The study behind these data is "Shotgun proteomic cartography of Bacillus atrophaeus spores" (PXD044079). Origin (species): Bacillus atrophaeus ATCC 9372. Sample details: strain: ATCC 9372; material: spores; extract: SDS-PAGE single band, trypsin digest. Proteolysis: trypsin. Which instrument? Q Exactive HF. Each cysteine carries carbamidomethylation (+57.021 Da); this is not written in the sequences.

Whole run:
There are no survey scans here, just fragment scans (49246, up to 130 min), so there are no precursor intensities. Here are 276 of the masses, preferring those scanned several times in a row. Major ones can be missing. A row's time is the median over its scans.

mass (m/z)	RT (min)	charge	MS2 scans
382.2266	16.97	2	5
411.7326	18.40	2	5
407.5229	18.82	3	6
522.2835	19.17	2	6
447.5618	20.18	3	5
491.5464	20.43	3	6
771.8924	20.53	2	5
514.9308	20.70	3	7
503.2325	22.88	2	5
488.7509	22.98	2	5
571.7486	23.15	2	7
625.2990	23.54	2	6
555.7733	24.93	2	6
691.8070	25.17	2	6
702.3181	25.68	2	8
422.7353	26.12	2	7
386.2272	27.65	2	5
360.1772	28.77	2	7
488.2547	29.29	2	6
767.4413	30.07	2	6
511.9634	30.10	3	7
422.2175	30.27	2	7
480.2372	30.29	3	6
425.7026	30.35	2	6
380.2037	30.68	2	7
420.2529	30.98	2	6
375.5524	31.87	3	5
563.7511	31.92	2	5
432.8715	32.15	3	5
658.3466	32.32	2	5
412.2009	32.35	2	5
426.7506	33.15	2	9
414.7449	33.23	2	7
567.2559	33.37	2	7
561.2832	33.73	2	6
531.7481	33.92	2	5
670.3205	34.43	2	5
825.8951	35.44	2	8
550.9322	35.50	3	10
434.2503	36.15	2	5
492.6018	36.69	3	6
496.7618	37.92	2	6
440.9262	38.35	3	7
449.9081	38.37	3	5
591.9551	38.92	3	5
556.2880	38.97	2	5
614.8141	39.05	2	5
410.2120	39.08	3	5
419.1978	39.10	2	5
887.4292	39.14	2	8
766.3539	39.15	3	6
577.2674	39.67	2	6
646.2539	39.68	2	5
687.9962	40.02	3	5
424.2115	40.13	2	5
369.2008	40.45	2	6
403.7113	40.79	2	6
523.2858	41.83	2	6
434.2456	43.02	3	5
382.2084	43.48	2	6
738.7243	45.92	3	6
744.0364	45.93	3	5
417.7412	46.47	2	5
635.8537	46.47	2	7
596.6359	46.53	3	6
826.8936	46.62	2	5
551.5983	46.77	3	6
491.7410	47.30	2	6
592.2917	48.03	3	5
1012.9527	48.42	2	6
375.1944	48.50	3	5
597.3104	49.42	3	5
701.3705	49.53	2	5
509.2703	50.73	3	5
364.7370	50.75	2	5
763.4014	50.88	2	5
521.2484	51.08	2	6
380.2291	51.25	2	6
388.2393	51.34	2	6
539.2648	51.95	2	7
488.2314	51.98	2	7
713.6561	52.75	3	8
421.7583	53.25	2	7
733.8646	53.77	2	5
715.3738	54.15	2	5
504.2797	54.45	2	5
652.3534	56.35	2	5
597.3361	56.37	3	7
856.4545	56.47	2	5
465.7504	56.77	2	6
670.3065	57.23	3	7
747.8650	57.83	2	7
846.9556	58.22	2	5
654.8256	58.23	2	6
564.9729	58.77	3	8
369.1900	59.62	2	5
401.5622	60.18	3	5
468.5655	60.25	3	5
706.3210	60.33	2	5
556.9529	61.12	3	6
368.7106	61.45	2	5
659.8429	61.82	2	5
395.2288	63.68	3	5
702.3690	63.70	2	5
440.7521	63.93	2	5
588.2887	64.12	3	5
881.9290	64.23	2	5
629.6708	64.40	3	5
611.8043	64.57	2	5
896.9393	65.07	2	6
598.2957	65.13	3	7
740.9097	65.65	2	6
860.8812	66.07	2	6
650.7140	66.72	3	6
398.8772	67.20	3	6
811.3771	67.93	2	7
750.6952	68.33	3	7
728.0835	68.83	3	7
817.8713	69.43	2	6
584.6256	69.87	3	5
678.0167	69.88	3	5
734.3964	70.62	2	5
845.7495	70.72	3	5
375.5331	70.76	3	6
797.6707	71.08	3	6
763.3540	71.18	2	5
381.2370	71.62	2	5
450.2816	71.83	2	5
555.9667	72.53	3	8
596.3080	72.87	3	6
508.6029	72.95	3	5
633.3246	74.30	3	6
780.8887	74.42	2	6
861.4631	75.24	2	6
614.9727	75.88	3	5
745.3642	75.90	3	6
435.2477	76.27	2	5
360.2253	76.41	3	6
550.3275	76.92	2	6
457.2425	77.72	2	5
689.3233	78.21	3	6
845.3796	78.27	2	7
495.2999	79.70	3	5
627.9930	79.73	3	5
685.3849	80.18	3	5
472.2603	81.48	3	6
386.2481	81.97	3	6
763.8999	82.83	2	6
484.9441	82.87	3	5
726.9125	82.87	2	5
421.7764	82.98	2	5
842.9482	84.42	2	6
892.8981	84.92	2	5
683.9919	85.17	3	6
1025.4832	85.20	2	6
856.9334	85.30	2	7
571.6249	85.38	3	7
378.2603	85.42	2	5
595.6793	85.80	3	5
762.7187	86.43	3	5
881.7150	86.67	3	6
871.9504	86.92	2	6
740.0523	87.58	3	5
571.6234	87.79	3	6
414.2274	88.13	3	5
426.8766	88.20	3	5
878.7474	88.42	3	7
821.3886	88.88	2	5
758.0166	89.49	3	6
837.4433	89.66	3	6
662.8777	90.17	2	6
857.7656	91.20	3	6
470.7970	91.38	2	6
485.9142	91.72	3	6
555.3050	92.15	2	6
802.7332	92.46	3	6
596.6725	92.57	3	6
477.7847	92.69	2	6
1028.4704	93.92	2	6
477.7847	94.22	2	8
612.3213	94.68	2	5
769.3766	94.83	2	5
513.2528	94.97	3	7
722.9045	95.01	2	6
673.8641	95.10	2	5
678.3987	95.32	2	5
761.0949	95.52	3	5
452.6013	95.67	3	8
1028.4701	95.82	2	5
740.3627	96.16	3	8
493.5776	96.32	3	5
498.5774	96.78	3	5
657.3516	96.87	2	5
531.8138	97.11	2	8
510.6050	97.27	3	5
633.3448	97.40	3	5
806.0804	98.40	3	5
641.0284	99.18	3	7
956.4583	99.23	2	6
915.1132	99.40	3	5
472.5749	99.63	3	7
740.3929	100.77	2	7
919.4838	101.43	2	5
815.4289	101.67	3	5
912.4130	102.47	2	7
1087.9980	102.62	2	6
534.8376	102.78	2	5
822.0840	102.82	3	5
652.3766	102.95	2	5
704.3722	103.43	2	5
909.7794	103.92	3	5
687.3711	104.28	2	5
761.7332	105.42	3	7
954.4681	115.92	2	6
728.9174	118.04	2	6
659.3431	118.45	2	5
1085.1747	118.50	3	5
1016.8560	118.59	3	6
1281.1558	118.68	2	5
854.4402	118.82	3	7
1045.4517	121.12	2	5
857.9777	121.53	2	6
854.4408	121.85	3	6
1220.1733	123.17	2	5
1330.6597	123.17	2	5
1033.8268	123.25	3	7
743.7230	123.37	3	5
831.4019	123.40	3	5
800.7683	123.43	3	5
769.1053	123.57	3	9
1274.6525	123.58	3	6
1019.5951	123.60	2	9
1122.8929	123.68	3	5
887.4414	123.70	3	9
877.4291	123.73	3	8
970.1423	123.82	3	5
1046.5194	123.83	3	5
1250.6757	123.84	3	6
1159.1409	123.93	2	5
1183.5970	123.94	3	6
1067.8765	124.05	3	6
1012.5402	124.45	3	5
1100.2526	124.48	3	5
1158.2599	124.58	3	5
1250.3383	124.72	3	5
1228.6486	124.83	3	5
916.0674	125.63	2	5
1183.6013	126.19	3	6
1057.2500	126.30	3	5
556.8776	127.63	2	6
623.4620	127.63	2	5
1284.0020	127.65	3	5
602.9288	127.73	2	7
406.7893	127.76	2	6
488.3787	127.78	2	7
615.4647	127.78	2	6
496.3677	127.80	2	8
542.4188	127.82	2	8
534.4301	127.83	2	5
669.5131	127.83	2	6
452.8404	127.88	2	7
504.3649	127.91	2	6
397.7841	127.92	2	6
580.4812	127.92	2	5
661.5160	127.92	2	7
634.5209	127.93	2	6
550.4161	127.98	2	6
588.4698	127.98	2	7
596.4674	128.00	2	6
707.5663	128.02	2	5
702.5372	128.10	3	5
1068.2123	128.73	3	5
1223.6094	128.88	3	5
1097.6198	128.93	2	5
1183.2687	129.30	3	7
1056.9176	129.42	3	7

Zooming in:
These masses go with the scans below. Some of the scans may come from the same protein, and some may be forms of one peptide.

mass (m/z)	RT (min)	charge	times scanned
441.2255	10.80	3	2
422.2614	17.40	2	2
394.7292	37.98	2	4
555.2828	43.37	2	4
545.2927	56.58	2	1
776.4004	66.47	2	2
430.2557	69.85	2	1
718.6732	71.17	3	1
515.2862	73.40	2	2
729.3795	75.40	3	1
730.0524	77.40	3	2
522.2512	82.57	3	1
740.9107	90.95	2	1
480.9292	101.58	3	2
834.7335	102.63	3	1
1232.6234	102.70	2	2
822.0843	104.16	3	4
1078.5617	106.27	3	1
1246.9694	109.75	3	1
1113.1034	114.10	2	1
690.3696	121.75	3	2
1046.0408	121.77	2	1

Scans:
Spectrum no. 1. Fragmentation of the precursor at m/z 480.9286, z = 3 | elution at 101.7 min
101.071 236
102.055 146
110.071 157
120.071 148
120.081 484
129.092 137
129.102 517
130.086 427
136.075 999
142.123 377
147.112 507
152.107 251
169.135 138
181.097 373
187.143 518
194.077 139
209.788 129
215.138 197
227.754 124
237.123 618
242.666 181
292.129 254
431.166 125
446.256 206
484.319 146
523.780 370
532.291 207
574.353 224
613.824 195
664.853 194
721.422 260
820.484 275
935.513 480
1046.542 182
Rank 1: LTYQDVFKDALK
Estimated probability: 99%
Protein: Long-chain-fatty-acid--CoA ligase (BATR1942_12040, A0ABM5M014)
Labelled peaks: Q immonium = 101.07, F immonium = 120.08, y1-H2O = 129.10, y1-NH3 = 130.09, Y immonium = 136.08, y1 = 147.11, a2 = 187.14, b2 = 215.14, int(YQ) = 292.13, y4 = 446.26, y9-NH3++ = 523.78, y9++ = 532.29, y5 = 574.35, y10++ = 613.82, y6 = 721.42, y7 = 820.48, y8 = 935.51, y9-NH3 = 1046.54

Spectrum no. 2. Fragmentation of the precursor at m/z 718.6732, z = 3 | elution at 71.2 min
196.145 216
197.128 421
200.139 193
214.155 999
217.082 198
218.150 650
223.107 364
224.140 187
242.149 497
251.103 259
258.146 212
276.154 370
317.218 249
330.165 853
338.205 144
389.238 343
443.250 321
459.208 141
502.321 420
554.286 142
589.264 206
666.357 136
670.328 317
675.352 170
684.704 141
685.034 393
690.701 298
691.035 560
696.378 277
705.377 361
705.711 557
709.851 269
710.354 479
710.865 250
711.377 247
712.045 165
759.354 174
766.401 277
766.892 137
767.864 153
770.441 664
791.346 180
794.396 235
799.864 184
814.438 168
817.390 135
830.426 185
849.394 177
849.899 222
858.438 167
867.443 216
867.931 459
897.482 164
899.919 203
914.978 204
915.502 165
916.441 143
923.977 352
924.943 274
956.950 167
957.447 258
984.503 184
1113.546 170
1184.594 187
Rank 1: AGINTVQELANKTEEDM[Oxidation]M[Oxidation]K
Estimated probability: 60%
Protein: DNA-directed RNA polymerase subunit alpha (rpoA, A0ABM5M3N7), if the peptide is right
Labelled peaks: a3 = 214.16, b3-H2O = 224.14, b3 = 242.15, b7-H2O = 666.36, y13-CH4SO++ = 767.86, y13-NH3++ = 791.35, y13++ = 799.86, y14-CH4SO++ = 817.39, y14++ = 849.39, y14++ isotope = 849.90, y15++ = 899.92, y16-CH4SO++ = 924.94, y16++ = 956.95, y16++ isotope = 957.45

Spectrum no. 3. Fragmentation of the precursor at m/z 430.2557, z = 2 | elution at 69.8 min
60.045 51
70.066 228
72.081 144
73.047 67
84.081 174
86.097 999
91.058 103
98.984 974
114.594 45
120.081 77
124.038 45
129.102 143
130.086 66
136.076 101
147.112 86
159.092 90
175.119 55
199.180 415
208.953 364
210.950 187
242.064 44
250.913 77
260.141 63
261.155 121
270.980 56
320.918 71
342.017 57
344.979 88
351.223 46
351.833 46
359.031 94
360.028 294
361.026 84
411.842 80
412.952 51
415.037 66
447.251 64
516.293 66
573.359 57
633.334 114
Rank 1: LIWSVNK
Estimated probability: 90%
Protein: CDP-glycerol:polyglycerol phosphate glycero-phosphotransferase (Poly(Glycerol phosphate) polymerase) (BATR1942_15755, A0ABN3ZEA7)
Labelled peaks: S immonium = 60.05, V immonium = 72.08, K-NH3 immonium = 84.08, L/I immonium = 86.10, y1-H2O = 129.10, y1-NH3 = 130.09, y1 = 147.11, W immonium = 159.09, a2 = 199.18, y2 = 261.16, y4 = 447.25, y5 = 633.33

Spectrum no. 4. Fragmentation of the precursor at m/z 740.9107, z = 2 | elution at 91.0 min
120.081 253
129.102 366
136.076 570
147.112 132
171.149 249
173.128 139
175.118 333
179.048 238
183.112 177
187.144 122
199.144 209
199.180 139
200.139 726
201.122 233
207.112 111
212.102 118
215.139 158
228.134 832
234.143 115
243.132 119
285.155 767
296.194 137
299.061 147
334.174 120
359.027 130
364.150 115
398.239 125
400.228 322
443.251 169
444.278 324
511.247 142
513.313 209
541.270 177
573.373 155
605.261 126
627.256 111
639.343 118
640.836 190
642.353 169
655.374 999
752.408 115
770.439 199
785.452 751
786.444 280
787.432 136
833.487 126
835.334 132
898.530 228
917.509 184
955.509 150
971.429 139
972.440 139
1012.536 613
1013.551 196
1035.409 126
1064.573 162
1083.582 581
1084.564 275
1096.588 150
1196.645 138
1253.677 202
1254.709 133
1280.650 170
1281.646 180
Rank 1: NLGLAGSNVPNPLSK
Estimated probability: 99%
Protein: Di-tripeptide-proton ABC symporter (BATR1942_20515, A0ABM5M4E6)
Labelled peaks: y1-H2O = 129.10, y1 = 147.11, a2 = 200.14, b2 = 228.13, y2 = 234.14, b3 = 285.16, b4 = 398.24, y4 = 444.28, y6 = 655.37, y9 = 955.51, y10 = 1012.54, y11 = 1083.58, y12 = 1196.65, y13 = 1253.68
Apparently also in the isolation window: VTLELGGKSPNIILPDANLKK (3+, m/z 740.77): b2 = 201.12, y5 = 573.37, y7 = 785.45, y8 = 898.53, b11 = 1096.59

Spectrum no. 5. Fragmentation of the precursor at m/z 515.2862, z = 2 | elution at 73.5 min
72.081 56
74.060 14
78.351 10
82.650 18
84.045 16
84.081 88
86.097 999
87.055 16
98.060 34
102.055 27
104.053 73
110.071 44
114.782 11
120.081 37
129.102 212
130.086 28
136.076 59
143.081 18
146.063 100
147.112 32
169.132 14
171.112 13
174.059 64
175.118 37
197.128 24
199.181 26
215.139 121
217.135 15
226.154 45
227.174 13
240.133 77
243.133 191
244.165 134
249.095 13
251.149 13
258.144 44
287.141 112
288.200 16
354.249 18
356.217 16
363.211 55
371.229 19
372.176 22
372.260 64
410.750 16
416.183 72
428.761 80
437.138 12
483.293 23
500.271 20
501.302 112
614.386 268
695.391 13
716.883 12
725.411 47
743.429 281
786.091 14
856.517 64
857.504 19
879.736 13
Rank 1: [Acetyl]-MIEIEKPK
Estimated probability: 99%
Protein: DNA-directed RNA polymerase subunit alpha (rpoA, A0ABM5M3N7)
Labelled peaks: E-H2O immonium = 84.05, K-NH3 immonium = 84.08, L/I immonium = 86.10, E immonium = 102.06, M immonium = 104.05, y1-H2O = 129.10, y1-NH3 = 130.09, a1 = 146.06, y1 = 147.11, b1 = 174.06, int(IE-CO) = 215.14, y2-H2O = 226.15, int(EK-H2O) = 240.13, int(IE) = 243.13, y2 = 244.17, int(EK) = 258.14, b2 = 287.14, y3-H2O = 354.25, int(IEI) = 356.22, y6-H2O++ = 363.21, int(IEK) = 371.23, int(EIE) = 372.18, y3 = 372.26, b3 = 416.18, y7++ = 428.76, y4-H2O = 483.29, int(EIEK) = 500.27, y4 = 501.30, y5 = 614.39, y6-H2O = 725.41, y6 = 743.43, y7 = 856.52

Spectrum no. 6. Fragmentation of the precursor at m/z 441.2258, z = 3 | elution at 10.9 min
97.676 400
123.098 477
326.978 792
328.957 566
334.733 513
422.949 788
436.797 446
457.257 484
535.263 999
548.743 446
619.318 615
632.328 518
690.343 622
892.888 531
Rank 1: GRGYTPADSNKR
Estimated probability: 90%
Protein: DNA-directed RNA polymerase subunit alpha (rpoA, A0ABM5M3N7)
Labelled peaks: b5 = 535.26, y5 = 619.32, b6 = 632.33, y6 = 690.34

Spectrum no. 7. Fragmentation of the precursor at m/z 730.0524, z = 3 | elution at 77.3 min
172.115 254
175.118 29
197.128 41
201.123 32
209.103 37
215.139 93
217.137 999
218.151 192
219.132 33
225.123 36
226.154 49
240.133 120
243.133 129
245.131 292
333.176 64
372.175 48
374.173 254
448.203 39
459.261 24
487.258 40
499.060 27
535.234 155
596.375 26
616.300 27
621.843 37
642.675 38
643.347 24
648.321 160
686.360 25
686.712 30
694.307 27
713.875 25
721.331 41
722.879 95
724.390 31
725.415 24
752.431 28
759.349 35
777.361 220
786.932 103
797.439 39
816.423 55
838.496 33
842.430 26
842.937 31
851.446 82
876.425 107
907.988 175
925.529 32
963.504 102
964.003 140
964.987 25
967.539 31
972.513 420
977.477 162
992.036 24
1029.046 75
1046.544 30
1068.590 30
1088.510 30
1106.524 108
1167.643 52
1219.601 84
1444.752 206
Rank 1: MIEIEKPKIETVEISDDAK
Estimated probability: 99%
Protein: DNA-directed RNA polymerase subunit alpha (rpoA, A0ABM5M3N7)
Labelled peaks: y2-NH3 = 201.12, int(IE-CO) = 215.14, a2 = 217.14, y2 = 218.15, int(IE-H2O) = 225.12, int(KP) = 226.15, int(IE) = 243.13, b2 = 245.13, y3 = 333.18, int(EIE) = 372.18, b3 = 374.17, y4 = 448.20, a4 = 459.26, b4 = 487.26, y5 = 535.23, b5 = 616.30, y6 = 648.32, y13-H2O++ = 713.88, y13++ = 722.88, y7-H2O = 759.35, y7 = 777.36, y14++ = 786.93, y15-NH3++ = 842.94, y15++ = 851.45, y8 = 876.43, y16++ = 907.99, y17-H2O++ = 963.50, y17-NH3++ = 964.00, y17++ = 972.51, y9 = 977.48, y18++ = 1029.05, y10-H2O = 1088.51, y10 = 1106.52, y11 = 1219.60, y13 = 1444.75

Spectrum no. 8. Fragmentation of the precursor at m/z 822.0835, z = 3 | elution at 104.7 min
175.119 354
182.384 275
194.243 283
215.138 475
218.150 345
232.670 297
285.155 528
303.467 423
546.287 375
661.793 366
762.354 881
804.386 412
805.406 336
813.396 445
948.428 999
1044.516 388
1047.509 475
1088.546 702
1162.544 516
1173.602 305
Rank 1: VGQVANYDKLTLDVWTDGSTGPK
Estimated probability: 90%
Protein: DNA-directed RNA polymerase subunit alpha (rpoA, A0ABM5M3N7)
Labelled peaks: int(LT) = 215.14, b3 = 285.16, y6 = 546.29, y8 = 762.35, y9 = 948.43, y10 = 1047.51, y11 = 1162.54

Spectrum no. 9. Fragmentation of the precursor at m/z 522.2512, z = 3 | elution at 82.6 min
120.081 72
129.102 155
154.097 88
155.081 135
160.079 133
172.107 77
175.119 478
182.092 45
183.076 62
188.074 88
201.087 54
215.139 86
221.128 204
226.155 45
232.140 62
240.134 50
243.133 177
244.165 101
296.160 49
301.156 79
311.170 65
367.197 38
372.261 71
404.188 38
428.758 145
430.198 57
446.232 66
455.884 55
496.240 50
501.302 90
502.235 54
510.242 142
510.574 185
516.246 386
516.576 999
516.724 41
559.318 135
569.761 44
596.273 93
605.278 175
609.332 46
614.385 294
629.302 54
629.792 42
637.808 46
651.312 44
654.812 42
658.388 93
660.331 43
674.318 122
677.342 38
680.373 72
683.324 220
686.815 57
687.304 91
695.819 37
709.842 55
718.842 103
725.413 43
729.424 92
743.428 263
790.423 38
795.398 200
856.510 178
Rank 1: EASNWDYLISPNR
Estimated probability: 60%
Protein: CDP-glycerol:polyglycerol phosphate glycero-phosphotransferase (Poly(Glycerol phosphate) polymerase) (BATR1942_15755, A0ABN3ZEA7), if the peptide is right
Labelled peaks: y1 = 175.12, b2-H2O = 183.08, b2 = 201.09, parent-H2O+++ = 516.25, parent-NH3+++ = 516.58, y11-NH3++ = 674.32, y12-NH3++ = 709.84

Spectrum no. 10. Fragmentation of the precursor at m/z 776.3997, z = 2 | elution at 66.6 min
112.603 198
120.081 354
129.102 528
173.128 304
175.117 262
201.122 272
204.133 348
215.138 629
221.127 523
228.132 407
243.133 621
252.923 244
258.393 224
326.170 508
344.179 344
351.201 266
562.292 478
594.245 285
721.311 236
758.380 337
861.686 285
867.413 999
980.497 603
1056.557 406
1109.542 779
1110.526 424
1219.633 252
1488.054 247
Rank 1: IETVEISDDAKFGK
Estimated probability: 99%
Protein: DNA-directed RNA polymerase subunit alpha (rpoA, A0ABM5M3N7)
Labelled peaks: F immonium = 120.08, y1-H2O = 129.10, int(TV-CO) = 173.13, int(TV) = 201.12, y2 = 204.13, a2 = 215.14, b2 = 243.13, b3-H2O = 326.17, b3 = 344.18, y3 = 351.20, y8 = 867.41, y9 = 980.50, y10 = 1109.54

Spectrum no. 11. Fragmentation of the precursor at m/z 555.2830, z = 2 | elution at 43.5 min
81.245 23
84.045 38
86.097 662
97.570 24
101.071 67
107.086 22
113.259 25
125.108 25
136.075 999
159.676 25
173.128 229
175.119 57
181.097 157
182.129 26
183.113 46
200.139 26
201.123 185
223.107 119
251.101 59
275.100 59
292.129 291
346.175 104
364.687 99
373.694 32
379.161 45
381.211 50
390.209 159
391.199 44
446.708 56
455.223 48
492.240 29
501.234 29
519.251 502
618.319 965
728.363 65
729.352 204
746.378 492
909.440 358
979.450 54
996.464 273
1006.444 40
Rank 1: LSYQVENTR
Estimated probability: 99%
Protein: DNA-directed RNA polymerase subunit alpha (rpoA, A0ABM5M3N7)
Labelled peaks: E-H2O immonium = 84.05, L/I immonium = 86.10, Q immonium = 101.07, Y immonium = 136.08, a2 = 173.13, y1 = 175.12, b2-H2O = 183.11, b2 = 201.12, int(SY-CO) = 223.11, int(SY) = 251.10, int(YQ) = 292.13, b3-H2O = 346.18, y6-H2O++ = 364.69, y6++ = 373.69, int(SYQ) = 379.16, y3 = 390.21, int(YQV) = 391.20, y7-NH3++ = 446.71, y7++ = 455.22, b4 = 492.24, y4 = 519.25, y5 = 618.32, y6-H2O = 728.36, y6-NH3 = 729.35, y6 = 746.38, y7 = 909.44, y8-NH3 = 979.45, y8 = 996.46

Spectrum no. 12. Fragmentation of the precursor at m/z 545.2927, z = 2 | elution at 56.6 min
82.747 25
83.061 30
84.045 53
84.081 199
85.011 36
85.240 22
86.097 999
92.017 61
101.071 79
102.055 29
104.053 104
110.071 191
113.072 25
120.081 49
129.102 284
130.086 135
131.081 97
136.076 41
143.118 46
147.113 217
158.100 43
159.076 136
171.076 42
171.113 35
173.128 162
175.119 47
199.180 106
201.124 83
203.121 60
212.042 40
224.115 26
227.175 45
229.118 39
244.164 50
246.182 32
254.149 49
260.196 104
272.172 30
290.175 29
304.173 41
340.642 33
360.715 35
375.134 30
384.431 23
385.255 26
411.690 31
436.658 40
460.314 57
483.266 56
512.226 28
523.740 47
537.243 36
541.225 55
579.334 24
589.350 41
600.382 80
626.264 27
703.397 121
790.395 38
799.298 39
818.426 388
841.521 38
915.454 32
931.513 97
Rank 1: ASIDNESIIK
Estimated probability: 99%
Protein: Di-tripeptide-proton ABC symporter (BATR1942_20515, A0ABM5M4E6)
Labelled peaks: E-H2O immonium = 84.05, K-NH3 immonium = 84.08, L/I immonium = 86.10, E immonium = 102.06, y1-H2O = 129.10, y1-NH3 = 130.09, a2 = 131.08, y1 = 147.11, b2 = 159.08, int(SI-CO) = 173.13, int(II-CO) = 199.18, int(SI) = 201.12, int(II) = 227.18, int(ID) = 229.12, a3 = 244.16, b3-H2O = 254.15, y2 = 260.20, y4 = 460.31, y5 = 589.35, y6 = 703.40, y7 = 818.43, y8 = 931.51

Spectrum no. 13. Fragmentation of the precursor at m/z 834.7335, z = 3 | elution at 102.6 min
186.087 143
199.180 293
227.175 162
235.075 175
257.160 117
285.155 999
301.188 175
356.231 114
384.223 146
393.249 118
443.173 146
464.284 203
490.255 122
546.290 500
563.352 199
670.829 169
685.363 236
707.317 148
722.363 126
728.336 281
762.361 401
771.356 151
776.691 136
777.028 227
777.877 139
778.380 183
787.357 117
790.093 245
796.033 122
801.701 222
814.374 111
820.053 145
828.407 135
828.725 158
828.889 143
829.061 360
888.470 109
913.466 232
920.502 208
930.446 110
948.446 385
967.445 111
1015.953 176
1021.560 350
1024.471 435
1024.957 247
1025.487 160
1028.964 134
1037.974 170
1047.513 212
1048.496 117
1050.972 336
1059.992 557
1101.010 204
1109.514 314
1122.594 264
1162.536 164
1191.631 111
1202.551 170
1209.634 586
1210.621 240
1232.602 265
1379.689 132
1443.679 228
Against scan 8, this peptide measures about 37.95 Da heavier. Shared peaks include that scan's b3, y6, y8, y9, y10 and y11.
Rank 1: VGQVANYDKLTLDVWTDGSTGPK with a calcium ion in place of two protons (+37.947 Da); the site is not settled
Estimated probability: 90%
Protein: DNA-directed RNA polymerase subunit alpha (rpoA, A0ABM5M3N7)
Labelled peaks: int(GQ) = 186.09, a3 = 257.16, b3 = 285.16, y3 = 301.19, a4 = 356.23, b4 = 384.22, y6 = 546.29, b12++ = 670.83, b13++ = 728.34, y8 = 762.36, b14++ = 777.88, b14++ isotope = 778.38, parent-H2O+++ = 828.73, parent-NH3+++ = 829.06, y9-H2O = 930.45, y9 = 948.45, y17++ = 967.45, y18-NH3++ = 1015.95, y18++ = 1024.47, y10 = 1047.51, b19++ = 1050.97, y19++ = 1059.99, y20-NH3++ = 1101.01, y20++ = 1109.51, y11 = 1162.54

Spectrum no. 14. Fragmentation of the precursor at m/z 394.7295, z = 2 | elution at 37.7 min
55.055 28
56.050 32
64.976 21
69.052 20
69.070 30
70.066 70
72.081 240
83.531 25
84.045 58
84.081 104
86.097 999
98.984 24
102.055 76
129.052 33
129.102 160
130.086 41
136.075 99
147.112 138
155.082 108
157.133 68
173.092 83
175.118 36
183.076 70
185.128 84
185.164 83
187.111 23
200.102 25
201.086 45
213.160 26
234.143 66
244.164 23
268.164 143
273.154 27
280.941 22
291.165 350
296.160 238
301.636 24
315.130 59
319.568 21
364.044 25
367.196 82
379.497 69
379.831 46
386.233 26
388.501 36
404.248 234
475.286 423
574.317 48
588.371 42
Rank 1: EAIALGSK
Estimated probability: 99%
Protein: DNA-directed RNA polymerase subunit alpha (rpoA, A0ABM5M3N7)
Labelled peaks: E-H2O immonium = 84.05, K-NH3 immonium = 84.08, L/I immonium = 86.10, a1 = 102.06, y1-H2O = 129.10, y1-NH3 = 130.09, y1 = 147.11, int(AI-CO) = 157.13, a2 = 173.09, b2-H2O = 183.08, int(AI) = 185.13, b2 = 201.09, y2 = 234.14, y3-H2O = 273.15, y3 = 291.17, b3-H2O = 296.16, b4-H2O = 367.20, y4 = 404.25, y5 = 475.29, y6 = 588.37

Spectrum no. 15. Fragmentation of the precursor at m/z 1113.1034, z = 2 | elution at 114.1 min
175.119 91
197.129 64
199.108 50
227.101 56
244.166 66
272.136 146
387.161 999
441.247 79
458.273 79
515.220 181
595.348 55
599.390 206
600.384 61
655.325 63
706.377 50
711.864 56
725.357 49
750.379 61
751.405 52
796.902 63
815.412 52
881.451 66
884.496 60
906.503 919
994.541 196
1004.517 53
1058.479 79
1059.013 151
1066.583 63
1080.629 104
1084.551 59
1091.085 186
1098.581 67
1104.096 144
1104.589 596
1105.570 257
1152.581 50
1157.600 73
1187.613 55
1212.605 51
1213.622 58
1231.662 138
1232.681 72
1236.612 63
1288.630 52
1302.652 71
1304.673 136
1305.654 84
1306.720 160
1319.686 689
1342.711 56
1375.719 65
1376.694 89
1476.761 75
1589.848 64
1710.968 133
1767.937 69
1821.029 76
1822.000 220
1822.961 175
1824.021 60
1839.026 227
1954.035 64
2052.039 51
Rank 1: RDDQPIGVIPIDSIFTPVSR
Estimated probability: 99%
Protein: DNA-directed RNA polymerase subunit alpha (rpoA, A0ABM5M3N7)
Labelled peaks: y1 = 175.12, int(PV) = 197.13, int(TP) = 199.11, b2 = 272.14, b3 = 387.16, y4-NH3 = 441.25, y4 = 458.27, b4 = 515.22, y6 = 706.38, b6 = 725.36, b14-H2O++ = 751.41, b8 = 881.45, y8 = 906.50, b9 = 994.54, y9-NH3 = 1004.52, parent-H2O++ = 1104.10, parent-NH3++ = 1104.59, y11 = 1231.66, b12-NH3 = 1302.65, b12 = 1319.69, y16 = 1710.97, b16 = 1767.94, y17-H2O = 1821.03, y17-NH3 = 1822.00, y17 = 1839.03, y18 = 1954.04, y19-NH3 = 2052.04

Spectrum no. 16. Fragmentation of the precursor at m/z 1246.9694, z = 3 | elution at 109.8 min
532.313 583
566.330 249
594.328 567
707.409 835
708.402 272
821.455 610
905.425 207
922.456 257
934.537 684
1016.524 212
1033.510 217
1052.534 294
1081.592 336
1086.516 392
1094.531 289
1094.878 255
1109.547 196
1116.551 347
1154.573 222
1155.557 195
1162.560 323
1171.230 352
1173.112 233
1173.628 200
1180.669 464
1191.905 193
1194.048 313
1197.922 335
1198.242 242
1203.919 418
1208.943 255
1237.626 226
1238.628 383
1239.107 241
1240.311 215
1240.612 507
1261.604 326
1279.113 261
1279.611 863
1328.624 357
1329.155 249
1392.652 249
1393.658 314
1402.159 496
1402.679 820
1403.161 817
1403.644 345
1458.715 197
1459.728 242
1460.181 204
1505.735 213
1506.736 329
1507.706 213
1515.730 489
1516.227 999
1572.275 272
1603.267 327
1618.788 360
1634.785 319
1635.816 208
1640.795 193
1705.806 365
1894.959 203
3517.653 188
Rank 1: ILTEHLNIFVGLTDEAQHAEIMVEKEEDQKEK via the M+2 peak
Estimated probability: 99%
Protein: DNA-directed RNA polymerase subunit alpha (rpoA, A0ABM5M3N7)
Labelled peaks: y4 = 532.31, a5 = 566.33, b5 = 594.33, b6 = 707.41, b7 = 821.46, y7 = 905.43, b8 = 934.54, b18++ = 1016.52, y8 = 1033.51, b9 = 1081.59, b20++ = 1116.55, y9 = 1162.56, b21++ = 1173.11, b10 = 1180.67, y20++ = 1194.05, b22++ = 1238.63, parent-H2O+++ = 1240.31, parent-NH3+++ = 1240.61, y10 = 1261.60, y22++ = 1279.11, y22++ isotope = 1279.61, y23++ = 1328.62, y11 = 1392.65, y24-NH3++ = 1393.66, y24++ = 1402.16, y25++ = 1458.72, y12 = 1505.74, y26-H2O++ = 1506.74, y26++ = 1515.73, y26++ isotope = 1516.23, y27++ = 1572.28, b28++ = 1603.27, y13 = 1634.79, y28++ = 1640.80, y14 = 1705.81, b17 = 1894.96

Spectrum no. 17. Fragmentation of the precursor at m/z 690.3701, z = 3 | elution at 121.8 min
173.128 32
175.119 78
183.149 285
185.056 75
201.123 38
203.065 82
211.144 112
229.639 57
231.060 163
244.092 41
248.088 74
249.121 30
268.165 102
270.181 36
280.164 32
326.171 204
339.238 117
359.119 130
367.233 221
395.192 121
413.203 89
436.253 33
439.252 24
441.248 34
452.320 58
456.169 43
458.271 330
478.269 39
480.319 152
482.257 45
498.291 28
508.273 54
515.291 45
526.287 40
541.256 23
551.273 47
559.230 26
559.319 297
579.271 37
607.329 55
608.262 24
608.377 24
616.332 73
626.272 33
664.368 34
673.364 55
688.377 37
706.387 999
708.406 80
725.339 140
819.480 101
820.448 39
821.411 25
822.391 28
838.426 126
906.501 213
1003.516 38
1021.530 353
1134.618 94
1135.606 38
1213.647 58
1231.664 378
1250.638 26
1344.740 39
Relative to scan 15, this peptide measures about 156.10 Da lighter. Shared peaks include scan 15's y1, y4, y6, y8 and y11. Moved by the same mass: that scan's b3 to 231.06 (b2 here), b4 to 359.12 (b3 here), b8 to 725.34 (b7 here), b9 to 838.43 (b8 here).
Rank 1: DDQPIGVIPIDSIFTPVSR
Estimated probability: 99%
Protein: DNA-directed RNA polymerase subunit alpha (rpoA, A0ABM5M3N7)
Labelled peaks: int(SI-CO) = 173.13, y1 = 175.12, int(PI-CO) = 183.15, int(SI) = 201.12, a2 = 203.07, int(PI) = 211.14, y4++ = 229.64, b2 = 231.06, int(DQ) = 244.09, int(FT) = 249.12, int(PIG) = 268.17, int(IGV) = 270.18, y5++ = 280.16, int(PID) = 326.17, b3 = 359.12, int(PIGV) = 367.23, int(PIDS) = 413.20, int(IPID) = 439.25, y4-NH3 = 441.25, b4 = 456.17, y4 = 458.27, int(PIGVI) = 480.32, int(PIDSI) = 526.29, y5 = 559.32, y11-H2O++ = 607.33, b6-H2O = 608.26, y11++ = 616.33, b6 = 626.27, y12-NH3++ = 664.37, y6-H2O = 688.38, y6 = 706.39, b7 = 725.34, y7 = 819.48, b8-NH3 = 821.41, b8 = 838.43, y8 = 906.50, y9-H2O = 1003.52, y9 = 1021.53, y10 = 1134.62, y11-H2O = 1213.65, y11 = 1231.66, b12 = 1250.64, y12 = 1344.74

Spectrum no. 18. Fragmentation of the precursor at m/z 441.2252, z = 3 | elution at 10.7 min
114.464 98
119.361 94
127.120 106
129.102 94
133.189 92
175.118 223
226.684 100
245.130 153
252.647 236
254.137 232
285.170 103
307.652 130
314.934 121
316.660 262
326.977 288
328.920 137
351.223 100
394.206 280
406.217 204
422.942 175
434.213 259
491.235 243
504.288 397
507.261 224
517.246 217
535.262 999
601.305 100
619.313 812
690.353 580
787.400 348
Same precursor as scan 6 and at about the same time. The peaks in common include that scan's b5, y5 and y6.
Rank 1: GRGYTPADSNKR
Estimated probability: 99%
Protein: DNA-directed RNA polymerase subunit alpha (rpoA, A0ABM5M3N7)
Labelled peaks: y1 = 175.12, y4++ = 252.65, b6-H2O++ = 307.65, b6++ = 316.66, y7++ = 394.21, a4 = 406.22, b4 = 434.21, y4 = 504.29, b5-H2O = 517.25, b5 = 535.26, y5-H2O = 601.31, y5 = 619.31, y6 = 690.35, y7 = 787.40

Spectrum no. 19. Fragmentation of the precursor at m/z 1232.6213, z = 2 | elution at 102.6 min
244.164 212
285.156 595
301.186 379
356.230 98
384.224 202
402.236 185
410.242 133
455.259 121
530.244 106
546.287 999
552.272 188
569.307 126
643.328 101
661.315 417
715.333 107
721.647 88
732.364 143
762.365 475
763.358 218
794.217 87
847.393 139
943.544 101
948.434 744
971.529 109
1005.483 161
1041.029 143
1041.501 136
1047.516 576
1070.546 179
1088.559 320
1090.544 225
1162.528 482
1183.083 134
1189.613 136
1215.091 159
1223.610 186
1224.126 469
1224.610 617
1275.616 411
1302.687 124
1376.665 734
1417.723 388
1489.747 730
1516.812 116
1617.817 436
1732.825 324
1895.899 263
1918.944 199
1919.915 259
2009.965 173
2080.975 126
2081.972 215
Same neutral mass as scan 8, at another charge, but 2 min earlier. Shared peaks include that scan's b3, y6, y8, y9, y10 and y11.
Rank 1: VGQVANYDKLTLDVWTDGSTGPK
Estimated probability: 99%
Protein: DNA-directed RNA polymerase subunit alpha (rpoA, A0ABM5M3N7)
Labelled peaks: y2 = 244.16, b3 = 285.16, y3 = 301.19, a4 = 356.23, b4 = 384.22, y4 = 402.24, b5 = 455.26, y6 = 546.29, b6-NH3 = 552.27, b6 = 569.31, y7 = 661.32, b7-NH3 = 715.33, b7 = 732.36, y8 = 762.37, b8 = 847.39, y9 = 948.43, y18++ = 1005.48, y19++ = 1041.03, y10 = 1047.52, b10-H2O = 1070.55, b10 = 1088.56, y20++ = 1090.54, y11 = 1162.53, y22++ = 1183.08, b11 = 1189.61, parent-H2O++ = 1223.61, parent-NH3++ = 1224.13, y12 = 1275.62, b12 = 1302.69, y13 = 1376.67, b13 = 1417.72, y14 = 1489.75, b14 = 1516.81, y15 = 1617.82, b17 = 1918.94, y18 = 2009.97

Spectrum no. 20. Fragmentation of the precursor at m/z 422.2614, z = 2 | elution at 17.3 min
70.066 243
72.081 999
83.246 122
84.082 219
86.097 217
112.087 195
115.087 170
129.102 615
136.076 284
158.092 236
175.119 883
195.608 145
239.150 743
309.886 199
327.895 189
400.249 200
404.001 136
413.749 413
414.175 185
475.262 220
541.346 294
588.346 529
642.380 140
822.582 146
Rank 1: VRLTAQR
Estimated probability: 99%
Protein: DNA-directed RNA polymerase subunit alpha (rpoA, A0ABM5M3N7)
Labelled peaks: V immonium = 72.08, L/I immonium = 86.10, R-NH3 immonium = 112.09, y1-NH3 = 158.09, y1 = 175.12, b2-NH3 = 239.15, parent-NH3++ = 413.75, y4 = 475.26, b5 = 541.35, y5 = 588.35

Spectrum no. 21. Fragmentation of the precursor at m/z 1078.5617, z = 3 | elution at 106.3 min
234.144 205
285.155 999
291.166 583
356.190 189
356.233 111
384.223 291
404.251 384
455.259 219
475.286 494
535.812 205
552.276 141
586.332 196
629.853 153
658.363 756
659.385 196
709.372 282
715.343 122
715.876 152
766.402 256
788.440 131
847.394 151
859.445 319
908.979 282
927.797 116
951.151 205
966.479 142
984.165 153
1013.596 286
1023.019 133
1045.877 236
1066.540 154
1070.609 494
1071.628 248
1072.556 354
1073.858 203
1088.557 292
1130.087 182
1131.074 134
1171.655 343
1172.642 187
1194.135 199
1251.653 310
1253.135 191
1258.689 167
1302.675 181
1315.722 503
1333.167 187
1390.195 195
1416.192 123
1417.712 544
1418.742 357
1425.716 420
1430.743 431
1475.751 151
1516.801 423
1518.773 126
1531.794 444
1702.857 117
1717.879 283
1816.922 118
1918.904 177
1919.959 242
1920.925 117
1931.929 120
Against scan 8, the neutral mass is about 769.43 Da heavier. Recurring here: scan 8's b3. Moved by the same mass: scan 8's y6 to 1315.72 (y14 here), y8 to 1531.79 (y16 here), y9 to 1717.88 (y17 here), y10 to 1816.92 (y18 here).
Rank 1: VGQVANYDKLTLDVWTDGSTGPKEAIALGSK
Estimated probability: 99%
Protein: DNA-directed RNA polymerase subunit alpha (rpoA, A0ABM5M3N7)
Labelled peaks: y2 = 234.14, b3 = 285.16, y3 = 291.17, int(GQVA) = 356.19, b4 = 384.22, y4 = 404.25, b5 = 455.26, y5 = 475.29, y11++ = 535.81, b6-NH3 = 552.28, y12++ = 586.33, y13++ = 629.85, y14++ = 658.36, b13++ = 709.37, b7-NH3 = 715.34, y15++ = 715.88, y16++ = 766.40, y8 = 788.44, b8 = 847.39, y17++ = 859.45, y18++ = 908.98, y19++ = 966.48, y10 = 1013.60, y20++ = 1023.02, y11 = 1070.61, parent-H2O+++ = 1072.56, b10 = 1088.56, y22++ = 1130.09, y12 = 1171.66, y23++ = 1194.14, y24++ = 1251.65, y13 = 1258.69, y14 = 1315.72, y25++ = 1333.17, y26++ = 1390.20, b13 = 1417.71, y27++ = 1425.72, y15 = 1430.74, b14 = 1516.80, y16 = 1531.79, b15 = 1702.86, y17 = 1717.88, y18 = 1816.92

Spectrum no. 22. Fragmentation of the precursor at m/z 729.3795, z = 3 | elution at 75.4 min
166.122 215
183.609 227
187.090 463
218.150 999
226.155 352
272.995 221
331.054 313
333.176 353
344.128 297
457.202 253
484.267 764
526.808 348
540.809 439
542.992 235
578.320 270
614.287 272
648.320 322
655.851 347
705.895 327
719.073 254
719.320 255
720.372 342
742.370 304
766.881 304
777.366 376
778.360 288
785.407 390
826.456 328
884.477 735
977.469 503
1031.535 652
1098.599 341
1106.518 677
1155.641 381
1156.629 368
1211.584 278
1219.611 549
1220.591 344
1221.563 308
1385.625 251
Rank 1: M[Oxidation]IE[Dehydrated]IEKPKIETVEISDDAK
Estimated probability: 45%
Runners-up: M[Oxidation]IEIE[Dehydrated]KPKIETVEISDDAK (prob. 45%)
Same sequence; the site is what is uncertain.
Protein: DNA-directed RNA polymerase subunit alpha (rpoA, A0ABM5M3N7)
Labelled peaks (best match): y2 = 218.15, int(KP) = 226.16, y3 = 333.18, b8++ = 484.27, b9++ = 540.81, b5 = 614.29, y6 = 648.32, b11++ = 655.85, b6 = 742.37, y7 = 777.37, b14++ = 826.46, y9 = 977.47, y10 = 1106.52, y11 = 1219.61

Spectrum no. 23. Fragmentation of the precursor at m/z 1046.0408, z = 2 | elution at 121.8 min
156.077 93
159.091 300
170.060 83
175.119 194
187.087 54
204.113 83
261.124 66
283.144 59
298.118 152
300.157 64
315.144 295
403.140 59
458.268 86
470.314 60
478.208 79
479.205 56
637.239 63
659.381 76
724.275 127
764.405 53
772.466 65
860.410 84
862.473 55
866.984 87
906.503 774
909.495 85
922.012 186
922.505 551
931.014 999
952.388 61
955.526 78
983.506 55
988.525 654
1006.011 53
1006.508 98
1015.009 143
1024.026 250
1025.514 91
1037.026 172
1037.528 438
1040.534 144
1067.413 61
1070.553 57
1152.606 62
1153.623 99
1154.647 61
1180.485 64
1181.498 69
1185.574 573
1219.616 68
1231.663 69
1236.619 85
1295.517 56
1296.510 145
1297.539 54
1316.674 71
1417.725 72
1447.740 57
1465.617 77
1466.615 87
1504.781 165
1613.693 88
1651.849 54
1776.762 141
Rank 1: no reliable match

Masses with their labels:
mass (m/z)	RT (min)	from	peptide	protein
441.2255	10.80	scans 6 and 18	GRGYTPADSNKR	rpoA
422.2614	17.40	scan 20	VRLTAQR	rpoA
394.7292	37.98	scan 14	EAIALGSK	rpoA
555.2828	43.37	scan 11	LSYQVENTR	rpoA
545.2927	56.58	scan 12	ASIDNESIIK	Di-tripeptide-proton ABC symporter (A0ABM5M4E6)
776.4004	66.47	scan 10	IETVEISDDAKFGK	rpoA
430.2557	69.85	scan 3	LIWSVNK	CDP-glycerol:polyglycerol phosphate glycero-phosphotransferase (Poly(Glycerol phosphate) polymerase) (A0ABN3ZEA7)
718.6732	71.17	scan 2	AGINTVQELANKTEEDM[Oxidation]M[Oxidation]K (uncertain)	rpoA, if the peptide is right
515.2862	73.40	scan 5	[Acetyl]-MIEIEKPK	rpoA
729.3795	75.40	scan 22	M[Oxidation]IE[Dehydrated]IEKPKIETVEISDDAK (site uncertain)	rpoA
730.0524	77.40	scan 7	MIEIEKPKIETVEISDDAK	rpoA
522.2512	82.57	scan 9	EASNWDYLISPNR (uncertain)	CDP-glycerol:polyglycerol phosphate glycero-phosphotransferase (Poly(Glycerol phosphate) polymerase) (A0ABN3ZEA7), if the peptide is right
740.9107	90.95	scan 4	NLGLAGSNVPNPLSK	Di-tripeptide-proton ABC symporter (A0ABM5M4E6)
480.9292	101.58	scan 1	LTYQDVFKDALK	Long-chain-fatty-acid--CoA ligase (A0ABM5M014)
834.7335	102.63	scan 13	VGQVANYDKLTLDVWTDGSTGPK with a calcium ion in place of two protons (+37.947 Da) (unlocalised)	rpoA
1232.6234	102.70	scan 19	VGQVANYDKLTLDVWTDGSTGPK	rpoA
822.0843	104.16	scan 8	VGQVANYDKLTLDVWTDGSTGPK	rpoA
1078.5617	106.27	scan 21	VGQVANYDKLTLDVWTDGSTGPKEAIALGSK	rpoA
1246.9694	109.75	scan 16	ILTEHLNIFVGLTDEAQHAEIMVEKEEDQKEK via the M+2 peak	rpoA
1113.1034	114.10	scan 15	RDDQPIGVIPIDSIFTPVSR	rpoA
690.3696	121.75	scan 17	DDQPIGVIPIDSIFTPVSR	rpoA
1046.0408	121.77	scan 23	not assigned	-

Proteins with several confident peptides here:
- Scans 4 and 12: 2 peptides of Di-tripeptide-proton ABC symporter (BATR1942_20515, A0ABM5M4E6). These scans cover residues 2-11 and 210-224 of its 492 residues.
- Scans 5, 6, 7, 8, 10, 11, 13, 14, 15, 16, 17, 18, 19, 20, 21 and 22: 12 peptides of DNA-directed RNA polymerase subunit alpha (rpoA, A0ABM5M3N7). These scans cover residues 1-22 and 138-247 of its 314 residues. Scan 2 may belong here too.